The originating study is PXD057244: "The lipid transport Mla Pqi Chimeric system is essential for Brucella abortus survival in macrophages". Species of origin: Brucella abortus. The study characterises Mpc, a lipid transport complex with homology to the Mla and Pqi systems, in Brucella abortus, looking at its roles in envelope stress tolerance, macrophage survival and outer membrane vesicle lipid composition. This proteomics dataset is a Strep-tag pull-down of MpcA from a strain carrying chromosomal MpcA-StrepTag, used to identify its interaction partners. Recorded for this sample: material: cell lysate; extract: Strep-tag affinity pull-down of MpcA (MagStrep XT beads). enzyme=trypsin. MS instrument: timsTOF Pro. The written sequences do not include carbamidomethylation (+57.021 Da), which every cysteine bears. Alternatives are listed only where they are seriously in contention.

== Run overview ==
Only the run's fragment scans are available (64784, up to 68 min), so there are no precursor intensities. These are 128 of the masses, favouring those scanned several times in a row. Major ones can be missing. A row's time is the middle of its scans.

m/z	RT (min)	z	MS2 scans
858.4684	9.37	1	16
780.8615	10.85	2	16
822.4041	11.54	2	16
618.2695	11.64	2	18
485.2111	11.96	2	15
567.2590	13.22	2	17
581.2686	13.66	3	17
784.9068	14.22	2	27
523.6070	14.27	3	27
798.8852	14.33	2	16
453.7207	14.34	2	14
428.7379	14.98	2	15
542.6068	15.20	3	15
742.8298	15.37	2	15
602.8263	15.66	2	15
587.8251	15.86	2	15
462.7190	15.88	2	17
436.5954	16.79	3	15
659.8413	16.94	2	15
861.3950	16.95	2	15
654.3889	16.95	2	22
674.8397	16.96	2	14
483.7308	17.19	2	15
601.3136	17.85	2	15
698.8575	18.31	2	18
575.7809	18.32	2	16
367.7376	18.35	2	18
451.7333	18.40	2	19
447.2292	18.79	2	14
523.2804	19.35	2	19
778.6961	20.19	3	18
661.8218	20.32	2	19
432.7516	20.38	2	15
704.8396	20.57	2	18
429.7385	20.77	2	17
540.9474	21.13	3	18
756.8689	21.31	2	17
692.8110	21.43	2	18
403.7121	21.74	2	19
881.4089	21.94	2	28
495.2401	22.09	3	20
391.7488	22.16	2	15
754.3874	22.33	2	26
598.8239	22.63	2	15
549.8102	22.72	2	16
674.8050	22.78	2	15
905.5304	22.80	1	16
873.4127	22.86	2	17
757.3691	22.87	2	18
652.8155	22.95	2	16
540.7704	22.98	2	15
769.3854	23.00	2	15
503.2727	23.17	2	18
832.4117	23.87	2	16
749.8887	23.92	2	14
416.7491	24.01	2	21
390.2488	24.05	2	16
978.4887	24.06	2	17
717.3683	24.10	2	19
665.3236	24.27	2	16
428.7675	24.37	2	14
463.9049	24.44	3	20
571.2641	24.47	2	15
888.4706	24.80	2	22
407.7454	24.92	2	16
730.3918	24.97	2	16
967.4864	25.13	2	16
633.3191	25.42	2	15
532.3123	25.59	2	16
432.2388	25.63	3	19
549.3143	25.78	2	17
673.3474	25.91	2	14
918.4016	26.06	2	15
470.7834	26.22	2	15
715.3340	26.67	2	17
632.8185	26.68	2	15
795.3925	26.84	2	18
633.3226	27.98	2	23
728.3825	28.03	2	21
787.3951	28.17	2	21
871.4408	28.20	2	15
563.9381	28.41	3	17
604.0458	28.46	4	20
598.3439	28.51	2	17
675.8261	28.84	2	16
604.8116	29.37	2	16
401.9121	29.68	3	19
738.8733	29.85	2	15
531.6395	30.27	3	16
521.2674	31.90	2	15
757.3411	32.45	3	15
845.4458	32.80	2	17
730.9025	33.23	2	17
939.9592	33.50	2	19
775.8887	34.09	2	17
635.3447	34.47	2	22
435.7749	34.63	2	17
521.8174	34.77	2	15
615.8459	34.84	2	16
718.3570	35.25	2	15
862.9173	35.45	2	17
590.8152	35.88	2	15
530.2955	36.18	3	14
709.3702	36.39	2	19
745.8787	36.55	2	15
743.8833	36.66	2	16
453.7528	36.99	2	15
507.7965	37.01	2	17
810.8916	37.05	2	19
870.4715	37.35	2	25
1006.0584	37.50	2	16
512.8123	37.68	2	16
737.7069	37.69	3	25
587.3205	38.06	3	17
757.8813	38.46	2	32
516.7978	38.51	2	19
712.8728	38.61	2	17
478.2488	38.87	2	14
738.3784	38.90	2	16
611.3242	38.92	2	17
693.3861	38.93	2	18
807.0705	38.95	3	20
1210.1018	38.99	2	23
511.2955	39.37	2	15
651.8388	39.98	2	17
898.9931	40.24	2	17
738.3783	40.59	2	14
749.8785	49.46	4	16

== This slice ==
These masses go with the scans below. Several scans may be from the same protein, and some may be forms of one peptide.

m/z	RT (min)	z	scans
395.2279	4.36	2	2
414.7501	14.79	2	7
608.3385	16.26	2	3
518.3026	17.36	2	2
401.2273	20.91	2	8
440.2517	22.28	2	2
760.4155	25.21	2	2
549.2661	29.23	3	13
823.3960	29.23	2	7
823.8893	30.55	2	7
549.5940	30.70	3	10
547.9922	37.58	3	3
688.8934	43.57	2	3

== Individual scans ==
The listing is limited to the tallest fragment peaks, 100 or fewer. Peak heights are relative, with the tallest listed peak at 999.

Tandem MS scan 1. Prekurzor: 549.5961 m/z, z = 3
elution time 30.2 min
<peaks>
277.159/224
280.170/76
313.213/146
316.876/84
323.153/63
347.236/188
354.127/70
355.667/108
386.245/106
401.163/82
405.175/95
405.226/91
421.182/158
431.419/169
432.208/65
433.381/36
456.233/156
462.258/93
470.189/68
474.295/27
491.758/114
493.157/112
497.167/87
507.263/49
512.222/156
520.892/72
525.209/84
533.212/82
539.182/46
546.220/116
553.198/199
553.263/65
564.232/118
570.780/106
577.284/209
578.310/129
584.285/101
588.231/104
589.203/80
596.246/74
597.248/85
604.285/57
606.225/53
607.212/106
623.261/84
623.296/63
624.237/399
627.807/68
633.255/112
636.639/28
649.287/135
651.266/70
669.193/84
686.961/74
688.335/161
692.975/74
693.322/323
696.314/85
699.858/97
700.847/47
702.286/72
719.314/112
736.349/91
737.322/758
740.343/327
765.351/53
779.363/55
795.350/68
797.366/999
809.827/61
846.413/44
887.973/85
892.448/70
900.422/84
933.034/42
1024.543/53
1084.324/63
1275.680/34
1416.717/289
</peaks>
Ions assigned: y3 = 347.236, y4 = 462.258, y5 = 577.284, y6 = 740.343, y7 = 797.366, y13 = 1416.717, b5 = 553.198, b6 = 624.237, b7 = 737.322, y7-H2O = 779.363, y8-H2O = 892.448, y13-H2O 2+ = 699.858, b6-H2O = 606.225, b6-NH3 = 607.212, b7-H2O = 719.314, a5 = 525.209, a6 = 596.246
Best candidate: DN(deam)GQHALIGYDDLSK - 0.95
From: ATP synthase subunit alpha (atpA, Q57B86)

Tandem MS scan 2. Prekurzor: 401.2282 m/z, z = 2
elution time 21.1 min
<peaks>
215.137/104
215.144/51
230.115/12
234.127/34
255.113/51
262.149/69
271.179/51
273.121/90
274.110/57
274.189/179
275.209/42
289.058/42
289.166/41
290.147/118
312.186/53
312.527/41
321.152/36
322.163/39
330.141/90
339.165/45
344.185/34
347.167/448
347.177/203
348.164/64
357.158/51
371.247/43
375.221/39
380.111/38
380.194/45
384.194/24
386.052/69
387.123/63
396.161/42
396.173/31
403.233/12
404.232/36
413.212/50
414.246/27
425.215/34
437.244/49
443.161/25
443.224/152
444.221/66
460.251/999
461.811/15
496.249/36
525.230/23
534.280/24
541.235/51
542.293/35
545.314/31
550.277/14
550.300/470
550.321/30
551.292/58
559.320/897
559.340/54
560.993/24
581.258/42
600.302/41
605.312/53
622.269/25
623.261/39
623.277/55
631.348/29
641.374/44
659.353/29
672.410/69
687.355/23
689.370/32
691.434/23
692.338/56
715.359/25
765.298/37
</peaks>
Ions assigned: y2 = 290.147, y3 = 347.167, y4 = 460.251, y5 = 559.320, y6 = 672.410, y2-NH3 = 273.121, y3-NH3 = 330.141, y4-NH3 = 443.224, y5-NH3 = 542.293, a2 = 215.137
Best candidate: ELVIGDR - 0.99
From: ATP synthase subunit alpha (atpA, Q57B86)

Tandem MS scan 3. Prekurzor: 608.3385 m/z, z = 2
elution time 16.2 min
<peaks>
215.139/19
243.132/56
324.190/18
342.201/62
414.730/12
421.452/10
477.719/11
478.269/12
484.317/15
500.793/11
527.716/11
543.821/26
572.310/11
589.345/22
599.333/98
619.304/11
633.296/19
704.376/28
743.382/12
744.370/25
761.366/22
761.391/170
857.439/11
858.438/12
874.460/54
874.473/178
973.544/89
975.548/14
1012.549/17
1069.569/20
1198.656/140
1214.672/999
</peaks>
Compared with scan 2, the neutral mass is about 414.22 Da heavier. Shifted by that mass: scan 2's y2 to 704.376 (y6 here), y3 to 761.391 (y7 here), y4 to 874.473 (y8 here), y5 to 973.544 (y9 here).
Ions assigned: y5 = 589.345, y6 = 704.376, y7 = 761.391, y8 = 874.473, y9 = 973.544, y10 2+ = 543.821, b2 = 243.132, b3 = 342.201, b9 = 1012.549, b10 = 1069.569, y5-NH3 = 572.310, y7-H2O = 743.382, y7-NH3 = 744.370, y8-NH3 = 857.439, y9-H2O 2+ = 478.269, b3-H2O = 324.190, a2 = 215.139, precursor-H2O 2+ = 599.333, y8-NH3 13C = 858.438
Best candidate: ELVIGDRQTGK - 0.99
From: ATP synthase subunit alpha (atpA, Q57B86)

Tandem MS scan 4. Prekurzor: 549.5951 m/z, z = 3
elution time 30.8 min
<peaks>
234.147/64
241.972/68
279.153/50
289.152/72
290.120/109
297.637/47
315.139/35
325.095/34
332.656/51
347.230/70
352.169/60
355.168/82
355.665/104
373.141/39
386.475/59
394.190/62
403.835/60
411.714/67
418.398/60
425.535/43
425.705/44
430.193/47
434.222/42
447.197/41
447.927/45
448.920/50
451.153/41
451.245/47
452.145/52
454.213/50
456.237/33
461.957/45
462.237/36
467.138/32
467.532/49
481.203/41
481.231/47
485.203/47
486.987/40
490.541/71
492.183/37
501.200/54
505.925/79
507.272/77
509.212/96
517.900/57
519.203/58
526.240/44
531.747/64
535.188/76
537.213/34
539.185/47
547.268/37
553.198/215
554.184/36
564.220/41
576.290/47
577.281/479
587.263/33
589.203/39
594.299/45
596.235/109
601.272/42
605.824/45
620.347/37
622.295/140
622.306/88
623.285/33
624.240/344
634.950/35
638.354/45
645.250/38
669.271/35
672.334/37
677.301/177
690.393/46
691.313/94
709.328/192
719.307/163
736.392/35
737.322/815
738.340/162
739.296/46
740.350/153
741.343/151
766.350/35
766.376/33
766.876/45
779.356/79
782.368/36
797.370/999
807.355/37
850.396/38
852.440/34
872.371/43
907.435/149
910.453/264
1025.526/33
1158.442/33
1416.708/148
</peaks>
Same precursor as scan 1. The peaks in common include that scan's b5, b6, b7, y3, y5, y6, y7 and y13.
Ions assigned: y2 = 234.147, y3 = 347.230, y5 = 577.281, y6 = 740.350, y7 = 797.370, y8 = 910.453, y13 = 1416.708, y14 2+ = 766.376, b5 = 553.198, b6 = 624.240, b7 = 737.322, b8 = 850.396, b8 2+ = 425.705, b9 = 907.435, b9 2+ = 454.213, y7-H2O = 779.356, b5-H2O = 535.188, b7-H2O = 719.307, a7 = 709.328, y14 2+ 13C = 766.876
Best candidate: DN(deam)GQHALIGYDDLSK - 0.95
From: ATP synthase subunit alpha (atpA, Q57B86)

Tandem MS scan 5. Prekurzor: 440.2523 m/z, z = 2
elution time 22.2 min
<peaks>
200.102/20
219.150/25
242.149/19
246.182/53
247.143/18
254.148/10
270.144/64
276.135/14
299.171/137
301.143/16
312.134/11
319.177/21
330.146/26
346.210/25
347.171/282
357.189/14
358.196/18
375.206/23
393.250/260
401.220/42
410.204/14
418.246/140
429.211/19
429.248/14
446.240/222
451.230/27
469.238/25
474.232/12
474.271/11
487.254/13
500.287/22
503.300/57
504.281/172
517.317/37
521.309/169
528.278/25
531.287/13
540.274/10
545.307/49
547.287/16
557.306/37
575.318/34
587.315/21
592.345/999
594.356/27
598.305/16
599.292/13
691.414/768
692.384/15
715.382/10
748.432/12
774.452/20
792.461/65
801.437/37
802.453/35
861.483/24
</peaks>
Ions assigned: y2 = 246.182, y3 = 393.250, y4 = 521.309, y5 = 592.345, y6 = 691.414, y6 2+ = 346.210, y7 = 792.461, b5 = 487.254, y4-H2O = 503.300, y4-NH3 = 504.281, y5-NH3 = 575.318, y7-H2O = 774.452, b3-H2O = 270.144, b5-H2O = 469.238, b7-H2O = 715.382, int. AQ = 200.102, int. FV-CO = 219.150, int. FV = 247.143, int. QF = 276.135, int. VAQ = 299.171, int. AQF = 347.171, int. QFV = 375.206, int. VAQF = 446.240
Best candidate: STVAQFVK - 0.99
From: ATP synthase subunit alpha (atpA, Q57B86)

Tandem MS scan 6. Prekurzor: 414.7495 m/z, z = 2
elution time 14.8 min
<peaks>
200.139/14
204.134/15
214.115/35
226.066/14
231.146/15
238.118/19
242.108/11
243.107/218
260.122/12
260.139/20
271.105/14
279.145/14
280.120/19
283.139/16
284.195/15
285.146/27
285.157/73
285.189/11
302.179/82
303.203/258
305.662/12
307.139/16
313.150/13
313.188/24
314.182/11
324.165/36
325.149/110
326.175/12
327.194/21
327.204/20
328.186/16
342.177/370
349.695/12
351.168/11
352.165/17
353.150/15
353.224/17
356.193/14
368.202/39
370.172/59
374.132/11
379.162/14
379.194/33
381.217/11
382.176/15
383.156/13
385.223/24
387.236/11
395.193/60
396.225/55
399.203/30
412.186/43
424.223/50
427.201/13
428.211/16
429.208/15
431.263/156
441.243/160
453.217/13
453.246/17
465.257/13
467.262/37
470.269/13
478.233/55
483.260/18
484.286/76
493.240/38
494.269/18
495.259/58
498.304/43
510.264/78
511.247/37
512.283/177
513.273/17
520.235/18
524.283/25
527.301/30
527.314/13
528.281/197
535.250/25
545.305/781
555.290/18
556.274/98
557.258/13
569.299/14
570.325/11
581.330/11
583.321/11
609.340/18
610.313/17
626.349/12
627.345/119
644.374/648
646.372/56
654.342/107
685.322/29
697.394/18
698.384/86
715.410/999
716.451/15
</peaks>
Ions assigned: y2 = 204.134, y3 = 303.203, y4 = 431.263, y5 = 545.305, y6 = 644.374, y7 = 715.410, b3 = 284.195, y5-NH3 = 528.281, y6-NH3 = 627.345, y7-NH3 = 698.384, y7-NH3 2+ = 349.695, b4-NH3 = 381.217, int. NQ = 243.107, int. AVN = 285.157, int. VNQ = 342.177, int. VNQV = 441.243
Best candidate: LAVNQVGK - 0.99
From: ATP synthase subunit alpha (atpA, Q57B86)

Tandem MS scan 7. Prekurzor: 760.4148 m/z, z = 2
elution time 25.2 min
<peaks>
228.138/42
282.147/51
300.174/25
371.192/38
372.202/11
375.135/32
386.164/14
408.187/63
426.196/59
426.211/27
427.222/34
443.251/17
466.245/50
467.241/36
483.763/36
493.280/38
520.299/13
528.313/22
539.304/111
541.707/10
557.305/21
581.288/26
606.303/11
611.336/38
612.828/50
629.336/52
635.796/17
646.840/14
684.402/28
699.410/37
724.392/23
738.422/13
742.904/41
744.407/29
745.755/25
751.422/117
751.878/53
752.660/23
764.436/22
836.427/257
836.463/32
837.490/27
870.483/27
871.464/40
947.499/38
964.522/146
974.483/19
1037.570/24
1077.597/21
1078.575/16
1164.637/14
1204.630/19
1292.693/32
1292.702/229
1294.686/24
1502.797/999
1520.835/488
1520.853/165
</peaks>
Ions assigned: y3 = 466.245, y7 = 836.427, y8 = 964.522, y9 = 1077.597, y9 2+ = 539.304, y10 = 1164.637, y11 2+ = 611.336, y12 = 1292.693, y12 2+ = 646.840, b2 = 228.138, b7 = 684.402, b9 = 870.483, y8-NH3 = 947.499, y11-NH3 = 1204.630, b3-NH3 = 282.147, b5-NH3 = 426.196, b8-NH3 = 724.392, b9-NH3 2+ = 427.222, b10-NH3 2+ = 483.763, b11-NH3 = 1037.570, precursor-H2O 2+ = 751.422, int. GELA = 371.192
Best candidate: QVAGSIKGELAQYR - 0.99
From: ATP synthase subunit alpha (atpA, Q57B86)

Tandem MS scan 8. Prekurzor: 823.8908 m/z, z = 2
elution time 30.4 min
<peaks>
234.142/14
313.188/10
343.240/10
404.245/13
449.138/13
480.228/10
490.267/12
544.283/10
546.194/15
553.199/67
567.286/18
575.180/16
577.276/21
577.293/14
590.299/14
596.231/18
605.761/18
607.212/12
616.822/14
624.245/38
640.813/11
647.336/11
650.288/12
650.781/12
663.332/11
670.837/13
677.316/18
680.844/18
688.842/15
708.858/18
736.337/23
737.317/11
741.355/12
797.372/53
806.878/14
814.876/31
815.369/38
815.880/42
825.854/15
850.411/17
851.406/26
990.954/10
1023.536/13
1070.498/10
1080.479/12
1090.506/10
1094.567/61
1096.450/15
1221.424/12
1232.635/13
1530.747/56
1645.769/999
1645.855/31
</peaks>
The same neutral mass as scan 1, at another charge and at about the same time. Recurring here: scan 1's b5, b6, b7, y5 and y7.
Ions assigned: y2 = 234.142, y5 = 577.276, y7 = 797.372, y9 = 1023.536, y10 = 1094.567, y13 2+ = 708.858, b5 = 553.199, b6 = 624.245, b7 = 737.317, b8 = 850.411, b10 = 1070.498, b12 2+ = 650.781, b6-NH3 = 607.212, precursor-H2O 2+ = 814.876, precursor-NH3 2+ = 815.369
Best candidate: DN(deam)GQHALIGYDDLSK - 0.80 / something else - 0.20
From: ATP synthase subunit alpha (atpA, Q57B86), if the peptide is right

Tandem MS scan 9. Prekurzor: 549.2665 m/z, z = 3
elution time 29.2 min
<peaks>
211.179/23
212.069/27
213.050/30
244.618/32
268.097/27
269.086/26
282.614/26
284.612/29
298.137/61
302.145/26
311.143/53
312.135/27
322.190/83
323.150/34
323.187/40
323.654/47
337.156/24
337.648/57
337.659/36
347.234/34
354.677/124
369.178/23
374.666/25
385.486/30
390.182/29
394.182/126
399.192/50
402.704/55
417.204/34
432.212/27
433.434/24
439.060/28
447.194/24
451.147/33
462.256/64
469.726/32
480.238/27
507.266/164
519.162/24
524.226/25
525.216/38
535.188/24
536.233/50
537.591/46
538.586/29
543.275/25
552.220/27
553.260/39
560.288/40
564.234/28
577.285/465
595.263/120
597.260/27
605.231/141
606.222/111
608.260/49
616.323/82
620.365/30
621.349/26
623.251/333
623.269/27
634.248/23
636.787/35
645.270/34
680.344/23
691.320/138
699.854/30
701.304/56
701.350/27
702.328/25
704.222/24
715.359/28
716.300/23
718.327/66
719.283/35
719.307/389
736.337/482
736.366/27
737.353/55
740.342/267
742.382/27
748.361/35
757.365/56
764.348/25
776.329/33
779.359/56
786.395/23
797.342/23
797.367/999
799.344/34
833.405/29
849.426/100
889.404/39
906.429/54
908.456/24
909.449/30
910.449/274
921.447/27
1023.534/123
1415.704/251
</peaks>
Against scan 4, the neutral mass is about 0.99 Da lighter. Shared peaks include that scan's y3, y5, y6, y7 and y8. Moved by the same mass: that scan's b5 to 552.220, b6 to 623.251, b7 to 736.337, b8 to 849.426, b9 to 906.429.
Ions assigned: y3 = 347.234, y4 = 462.256, y5 = 577.285, y6 = 740.342, y7 = 797.367, y7 2+ = 399.192, y8 = 910.449, y9 = 1023.534, y11 2+ = 616.323, y12 2+ = 680.344, b5 = 552.220, b6 = 623.251, b6 2+ = 312.135, b7 = 736.337, b8 = 849.426, b9 = 906.429, y7-H2O = 779.359, y7-H2O 2+ = 390.182, y13-H2O 2+ = 699.854, y14-NH3 2+ = 757.365, b2-H2O = 212.069, b2-NH3 = 213.050, b3-H2O = 269.086, b5-NH3 = 535.188, b5-NH3 2+ = 268.097, b6-H2O = 605.231, b6-NH3 = 606.222, b7-H2O = 718.327, b7-NH3 = 719.307, b9-NH3 = 889.404, a6 = 595.263, int. HAL = 322.190, int. GQHA = 394.182, int. GYDD = 451.147
Best candidate: DNGQHALIGYDDLSK - 0.99
From: ATP synthase subunit alpha (atpA, Q57B86)

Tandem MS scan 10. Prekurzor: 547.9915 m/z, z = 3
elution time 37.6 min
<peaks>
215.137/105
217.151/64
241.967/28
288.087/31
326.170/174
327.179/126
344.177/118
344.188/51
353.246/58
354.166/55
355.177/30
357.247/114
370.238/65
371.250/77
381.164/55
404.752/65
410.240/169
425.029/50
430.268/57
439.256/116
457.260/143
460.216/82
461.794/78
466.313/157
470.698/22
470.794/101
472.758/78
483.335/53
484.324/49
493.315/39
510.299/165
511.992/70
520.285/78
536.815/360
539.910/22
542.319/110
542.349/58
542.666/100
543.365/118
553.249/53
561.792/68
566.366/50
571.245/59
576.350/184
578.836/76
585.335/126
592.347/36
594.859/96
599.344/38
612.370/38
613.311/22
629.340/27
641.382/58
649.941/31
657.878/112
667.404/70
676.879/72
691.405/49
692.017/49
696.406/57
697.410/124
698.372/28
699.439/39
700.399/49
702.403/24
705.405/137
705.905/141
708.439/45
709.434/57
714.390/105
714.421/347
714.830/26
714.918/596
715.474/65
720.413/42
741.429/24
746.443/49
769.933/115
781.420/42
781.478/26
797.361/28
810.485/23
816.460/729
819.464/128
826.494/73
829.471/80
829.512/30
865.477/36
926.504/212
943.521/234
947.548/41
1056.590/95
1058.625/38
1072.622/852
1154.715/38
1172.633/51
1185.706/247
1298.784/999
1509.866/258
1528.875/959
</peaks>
Ions assigned: y3 = 357.247, y7 = 816.460, y8 2+ = 472.758, y9 = 1072.622, y9 2+ = 536.815, y10 = 1185.706, y11 = 1298.784, y12 2+ = 714.421, y13 = 1528.875, y13 3+ = 510.299, b2 = 215.137, b3 = 344.177, b4 = 457.260, b7 = 826.494, y8-H2O = 926.504, y11-NH3 2+ = 641.382, y12-H2O 2+ = 705.405, y12-NH3 2+ = 705.905, b3-H2O = 326.170, b4-H2O = 439.256, b7-H2O 2+ = 404.752, precursor-NH3 3+ = 542.319, int. PQFS = 460.216, y12 2+ 13C = 714.918
Best candidate: LTELLKQPQFSPLK - 0.99
From: ATP synthase subunit alpha (atpA, Q57B86)

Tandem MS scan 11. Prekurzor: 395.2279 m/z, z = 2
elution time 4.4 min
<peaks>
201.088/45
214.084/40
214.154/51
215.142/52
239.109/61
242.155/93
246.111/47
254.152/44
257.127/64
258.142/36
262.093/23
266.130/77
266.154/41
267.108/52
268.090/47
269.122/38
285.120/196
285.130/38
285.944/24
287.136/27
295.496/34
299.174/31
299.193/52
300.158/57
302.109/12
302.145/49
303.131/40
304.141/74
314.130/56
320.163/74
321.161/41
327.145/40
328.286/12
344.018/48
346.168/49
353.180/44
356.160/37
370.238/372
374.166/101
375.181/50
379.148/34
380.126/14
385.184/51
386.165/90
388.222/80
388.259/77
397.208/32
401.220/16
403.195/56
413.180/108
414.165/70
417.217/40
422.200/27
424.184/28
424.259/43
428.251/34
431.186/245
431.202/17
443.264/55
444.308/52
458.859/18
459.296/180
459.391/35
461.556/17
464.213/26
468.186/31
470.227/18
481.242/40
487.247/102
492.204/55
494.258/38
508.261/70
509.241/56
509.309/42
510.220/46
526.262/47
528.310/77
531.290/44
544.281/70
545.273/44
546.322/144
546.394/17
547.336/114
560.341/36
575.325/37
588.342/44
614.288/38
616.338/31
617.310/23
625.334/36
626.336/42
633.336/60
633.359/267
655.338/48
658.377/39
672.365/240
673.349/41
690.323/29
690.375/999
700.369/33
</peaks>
Ions assigned: y3 = 388.259, y4 = 459.296, y5 = 546.322, y6 = 633.359, y7 = 690.375, y5-H2O = 528.310, y6-NH3 = 616.338, y7-H2O = 672.365, y7-NH3 = 673.349, b7-H2O = 625.334, int. SSA = 246.111, int. SAQ = 287.136, int. GSSA = 303.131, int. SSAQ = 374.166
Best candidate: VGSSAQIK - 0.99
From: ATP synthase subunit alpha (atpA, Q57B86)

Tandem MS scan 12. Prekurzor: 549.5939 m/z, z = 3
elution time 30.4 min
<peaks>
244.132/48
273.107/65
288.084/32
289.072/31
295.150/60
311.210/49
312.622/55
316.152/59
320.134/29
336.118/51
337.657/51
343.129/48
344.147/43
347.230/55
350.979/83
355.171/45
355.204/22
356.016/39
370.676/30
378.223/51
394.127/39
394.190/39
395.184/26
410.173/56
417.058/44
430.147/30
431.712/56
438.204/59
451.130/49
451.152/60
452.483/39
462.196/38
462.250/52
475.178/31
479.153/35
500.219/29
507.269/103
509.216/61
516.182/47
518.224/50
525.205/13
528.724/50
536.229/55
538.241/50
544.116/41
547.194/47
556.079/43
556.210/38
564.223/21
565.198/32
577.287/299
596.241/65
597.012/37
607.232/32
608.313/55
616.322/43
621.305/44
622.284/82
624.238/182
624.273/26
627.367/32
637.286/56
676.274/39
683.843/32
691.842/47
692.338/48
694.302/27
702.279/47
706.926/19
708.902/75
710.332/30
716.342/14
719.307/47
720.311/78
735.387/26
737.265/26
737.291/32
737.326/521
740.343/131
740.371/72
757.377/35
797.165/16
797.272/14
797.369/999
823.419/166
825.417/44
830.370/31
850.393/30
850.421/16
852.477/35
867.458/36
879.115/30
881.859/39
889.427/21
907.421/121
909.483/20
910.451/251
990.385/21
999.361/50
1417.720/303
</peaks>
Same precursor as scan 4 and at about the same time. The peaks in common include that scan's b7, b8, b9, y3, y5, y6, y7 and y8.
Ions assigned: y3 = 347.230, y4 = 462.250, y5 = 577.287, y6 = 740.343, y6 2+ = 370.676, y7 = 797.369, y8 = 910.451, y11 2+ = 616.322, b3 = 288.084, b6 = 624.238, b6 2+ = 312.622, b7 = 737.326, b8 = 850.393, b9 = 907.421, y14-H2O 2+ = 757.377, b7-H2O = 719.307, b9-H2O = 889.427, a6 = 596.241, int. DLS = 316.152, int. GYD = 336.118, int. DDL = 344.147, int. YDD = 394.127
Best candidate: DN(deam)GQHALIGYDDLSK - 0.98
From: ATP synthase subunit alpha (atpA, Q57B86)

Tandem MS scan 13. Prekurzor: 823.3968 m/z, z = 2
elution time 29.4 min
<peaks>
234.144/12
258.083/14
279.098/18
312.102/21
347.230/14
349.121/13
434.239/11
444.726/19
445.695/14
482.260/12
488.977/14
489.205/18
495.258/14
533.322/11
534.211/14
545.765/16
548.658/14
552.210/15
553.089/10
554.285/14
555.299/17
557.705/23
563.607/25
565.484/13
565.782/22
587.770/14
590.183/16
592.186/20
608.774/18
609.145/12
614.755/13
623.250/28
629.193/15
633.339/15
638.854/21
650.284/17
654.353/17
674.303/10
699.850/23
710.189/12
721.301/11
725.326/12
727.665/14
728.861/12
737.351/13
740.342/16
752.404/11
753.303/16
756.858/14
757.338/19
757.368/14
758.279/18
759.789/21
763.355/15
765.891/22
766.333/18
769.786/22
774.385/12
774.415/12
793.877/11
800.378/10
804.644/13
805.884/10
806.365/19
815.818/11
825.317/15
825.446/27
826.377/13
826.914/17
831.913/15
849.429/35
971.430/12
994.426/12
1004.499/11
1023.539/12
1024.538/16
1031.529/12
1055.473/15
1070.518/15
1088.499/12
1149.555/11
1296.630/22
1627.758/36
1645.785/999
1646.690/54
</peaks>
Same neutral mass as scan 9, at another charge and at about the same time. The peaks in common include that scan's b5, b6, b8, y3, y6 and y9.
Ions assigned: y2 = 234.144, y3 = 347.230, y6 = 740.342, y9 = 1023.539, y14 2+ = 765.891, b5 = 552.210, b6 = 623.250, b8 = 849.429, b12 2+ = 650.284, y13-H2O 2+ = 699.850, y14-NH3 2+ = 757.368, b5-H2O = 534.211, b9-H2O 2+ = 444.726, precursor = 1645.785, y9 13C = 1024.538
Best candidate: DNGQHALIGYDDLSK - 0.90
From: ATP synthase subunit alpha (atpA, Q57B86)

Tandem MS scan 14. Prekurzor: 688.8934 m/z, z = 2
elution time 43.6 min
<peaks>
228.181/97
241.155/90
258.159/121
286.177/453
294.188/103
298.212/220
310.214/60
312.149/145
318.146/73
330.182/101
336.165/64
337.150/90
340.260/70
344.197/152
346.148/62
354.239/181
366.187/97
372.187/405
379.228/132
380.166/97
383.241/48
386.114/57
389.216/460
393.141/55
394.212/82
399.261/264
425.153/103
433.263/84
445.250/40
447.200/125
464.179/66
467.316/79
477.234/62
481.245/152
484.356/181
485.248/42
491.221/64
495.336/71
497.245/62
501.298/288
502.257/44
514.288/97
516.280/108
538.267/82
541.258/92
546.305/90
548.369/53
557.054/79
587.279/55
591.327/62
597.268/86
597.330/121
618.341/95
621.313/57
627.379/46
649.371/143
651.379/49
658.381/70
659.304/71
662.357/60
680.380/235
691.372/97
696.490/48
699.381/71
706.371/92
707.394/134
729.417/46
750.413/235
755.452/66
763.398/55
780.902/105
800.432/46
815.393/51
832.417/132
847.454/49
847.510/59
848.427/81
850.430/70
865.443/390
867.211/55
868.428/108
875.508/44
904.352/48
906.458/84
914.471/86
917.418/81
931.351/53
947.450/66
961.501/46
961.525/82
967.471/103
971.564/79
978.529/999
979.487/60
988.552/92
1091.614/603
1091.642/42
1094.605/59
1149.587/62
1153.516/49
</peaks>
Ions assigned: y3 = 389.216, y5 = 649.371, y6 = 750.413, y7 = 865.443, y8 = 978.529, y9 = 1091.614, y9 2+ = 546.305, b3 = 286.177, b4 = 399.261, b6 = 627.379, y3-NH3 = 372.187, y7-NH3 = 848.427, y8-NH3 = 961.501, y8-NH3 2+ = 481.245, precursor-NH3 2+ = 680.380, int. AII = 298.212, int. IIL = 340.260, int. LDTF = 477.234
Best candidate: TAIILDTFLNQK - 0.99
From: ATP synthase subunit alpha (atpA, Q57B86)

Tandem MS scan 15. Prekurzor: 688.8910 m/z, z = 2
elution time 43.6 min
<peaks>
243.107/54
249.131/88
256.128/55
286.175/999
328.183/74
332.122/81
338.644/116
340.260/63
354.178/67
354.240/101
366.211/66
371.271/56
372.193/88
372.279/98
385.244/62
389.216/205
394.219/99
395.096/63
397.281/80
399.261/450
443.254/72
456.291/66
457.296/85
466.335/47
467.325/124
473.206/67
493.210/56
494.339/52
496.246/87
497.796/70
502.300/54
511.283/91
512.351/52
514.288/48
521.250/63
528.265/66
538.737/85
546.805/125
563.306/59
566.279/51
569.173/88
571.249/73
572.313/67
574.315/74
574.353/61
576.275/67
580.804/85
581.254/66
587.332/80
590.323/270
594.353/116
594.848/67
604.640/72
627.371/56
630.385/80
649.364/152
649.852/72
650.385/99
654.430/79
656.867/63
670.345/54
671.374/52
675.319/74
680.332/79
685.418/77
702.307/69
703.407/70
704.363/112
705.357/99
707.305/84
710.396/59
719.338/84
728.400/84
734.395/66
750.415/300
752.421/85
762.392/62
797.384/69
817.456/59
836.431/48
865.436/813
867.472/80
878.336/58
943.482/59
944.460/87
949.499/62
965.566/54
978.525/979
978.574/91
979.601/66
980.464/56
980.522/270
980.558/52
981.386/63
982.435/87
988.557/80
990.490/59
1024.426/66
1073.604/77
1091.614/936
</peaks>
Same precursor as scan 14 and at about the same time. The peaks in common include scan 14's b4, b6, y3, y5, y6, y7, y8 and y9.
Ions assigned: y3 = 389.216, y4 = 502.300, y5 = 649.364, y6 = 750.415, y7 = 865.436, y8 = 978.525, y9 = 1091.614, b3 = 286.175, b4 = 399.261, b5 = 512.351, b6 = 627.371, b9 = 988.557, y3-NH3 = 372.193, y9-H2O = 1073.604, b5-H2O = 494.339, b7-H2O = 710.396, int. NQ = 243.107, int. IIL = 340.260
Best candidate: TAIILDTFLNQK - 0.99
From: ATP synthase subunit alpha (atpA, Q57B86)

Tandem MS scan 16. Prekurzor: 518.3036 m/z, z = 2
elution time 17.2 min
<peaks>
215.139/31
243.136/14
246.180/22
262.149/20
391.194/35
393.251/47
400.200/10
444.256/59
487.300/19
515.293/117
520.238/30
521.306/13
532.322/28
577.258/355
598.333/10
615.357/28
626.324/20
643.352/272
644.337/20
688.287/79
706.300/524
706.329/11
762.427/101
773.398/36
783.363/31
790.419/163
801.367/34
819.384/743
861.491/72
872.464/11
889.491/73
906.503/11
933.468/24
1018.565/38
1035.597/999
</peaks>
Compared with scan 5, this peptide measures about 156.10 Da heavier. Shared peaks include scan 5's y2, y3 and y4. Moved by the same mass: scan 5's b5 to 643.352 (b6 here).
Ions assigned: y2 = 246.180, y3 = 393.251, y4 = 521.306, b4 = 444.256, b5 = 515.293, b6 = 643.352, b7 = 790.419, b8 = 889.491, b6-NH3 = 626.324, b7-NH3 = 773.398, b8-NH3 = 872.464, a5 = 487.300, a6 = 615.357, a7 = 762.427, a8 = 861.491, precursor = 1035.597
Best candidate: RSTVAQFVK - 0.99
From: ATP synthase subunit alpha (atpA, Q57B86)
Likely also present: TLLEGEESR (2+, m/z 517.26): b2 = 215.139, y2 = 262.149, y3 = 391.194, y4 = 520.238, y5 = 577.258, y6 = 706.300, y7 = 819.384

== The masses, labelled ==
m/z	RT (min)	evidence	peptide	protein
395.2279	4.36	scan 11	VGSSAQIK	atpA
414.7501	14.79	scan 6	LAVNQVGK	atpA
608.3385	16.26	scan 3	ELVIGDRQTGK	atpA
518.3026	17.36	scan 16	RSTVAQFVK	atpA
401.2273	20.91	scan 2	ELVIGDR	atpA
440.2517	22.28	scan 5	STVAQFVK	atpA
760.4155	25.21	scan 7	QVAGSIKGELAQYR	atpA
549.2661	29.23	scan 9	DNGQHALIGYDDLSK	atpA
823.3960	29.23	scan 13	DNGQHALIGYDDLSK	atpA
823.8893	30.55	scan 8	DN(deam)GQHALIGYDDLSK (uncertain)	atpA, if the peptide is right
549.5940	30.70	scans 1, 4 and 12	DN(deam)GQHALIGYDDLSK	atpA
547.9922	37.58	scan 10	LTELLKQPQFSPLK	atpA
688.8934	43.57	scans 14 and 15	TAIILDTFLNQK	atpA

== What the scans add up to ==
- Scans 1, 2, 3, 4, 5, 6, 7, 9, 10, 11, 12, 13, 14, 15 and 16: 10 peptides of ATP synthase subunit alpha (atpA, Q57B86). These scans cover residues 165-187, 210-218, 259-273, 374-381, 385-398, 424-437 and 456-463 of its 509 residues. Scan 8 may belong here too.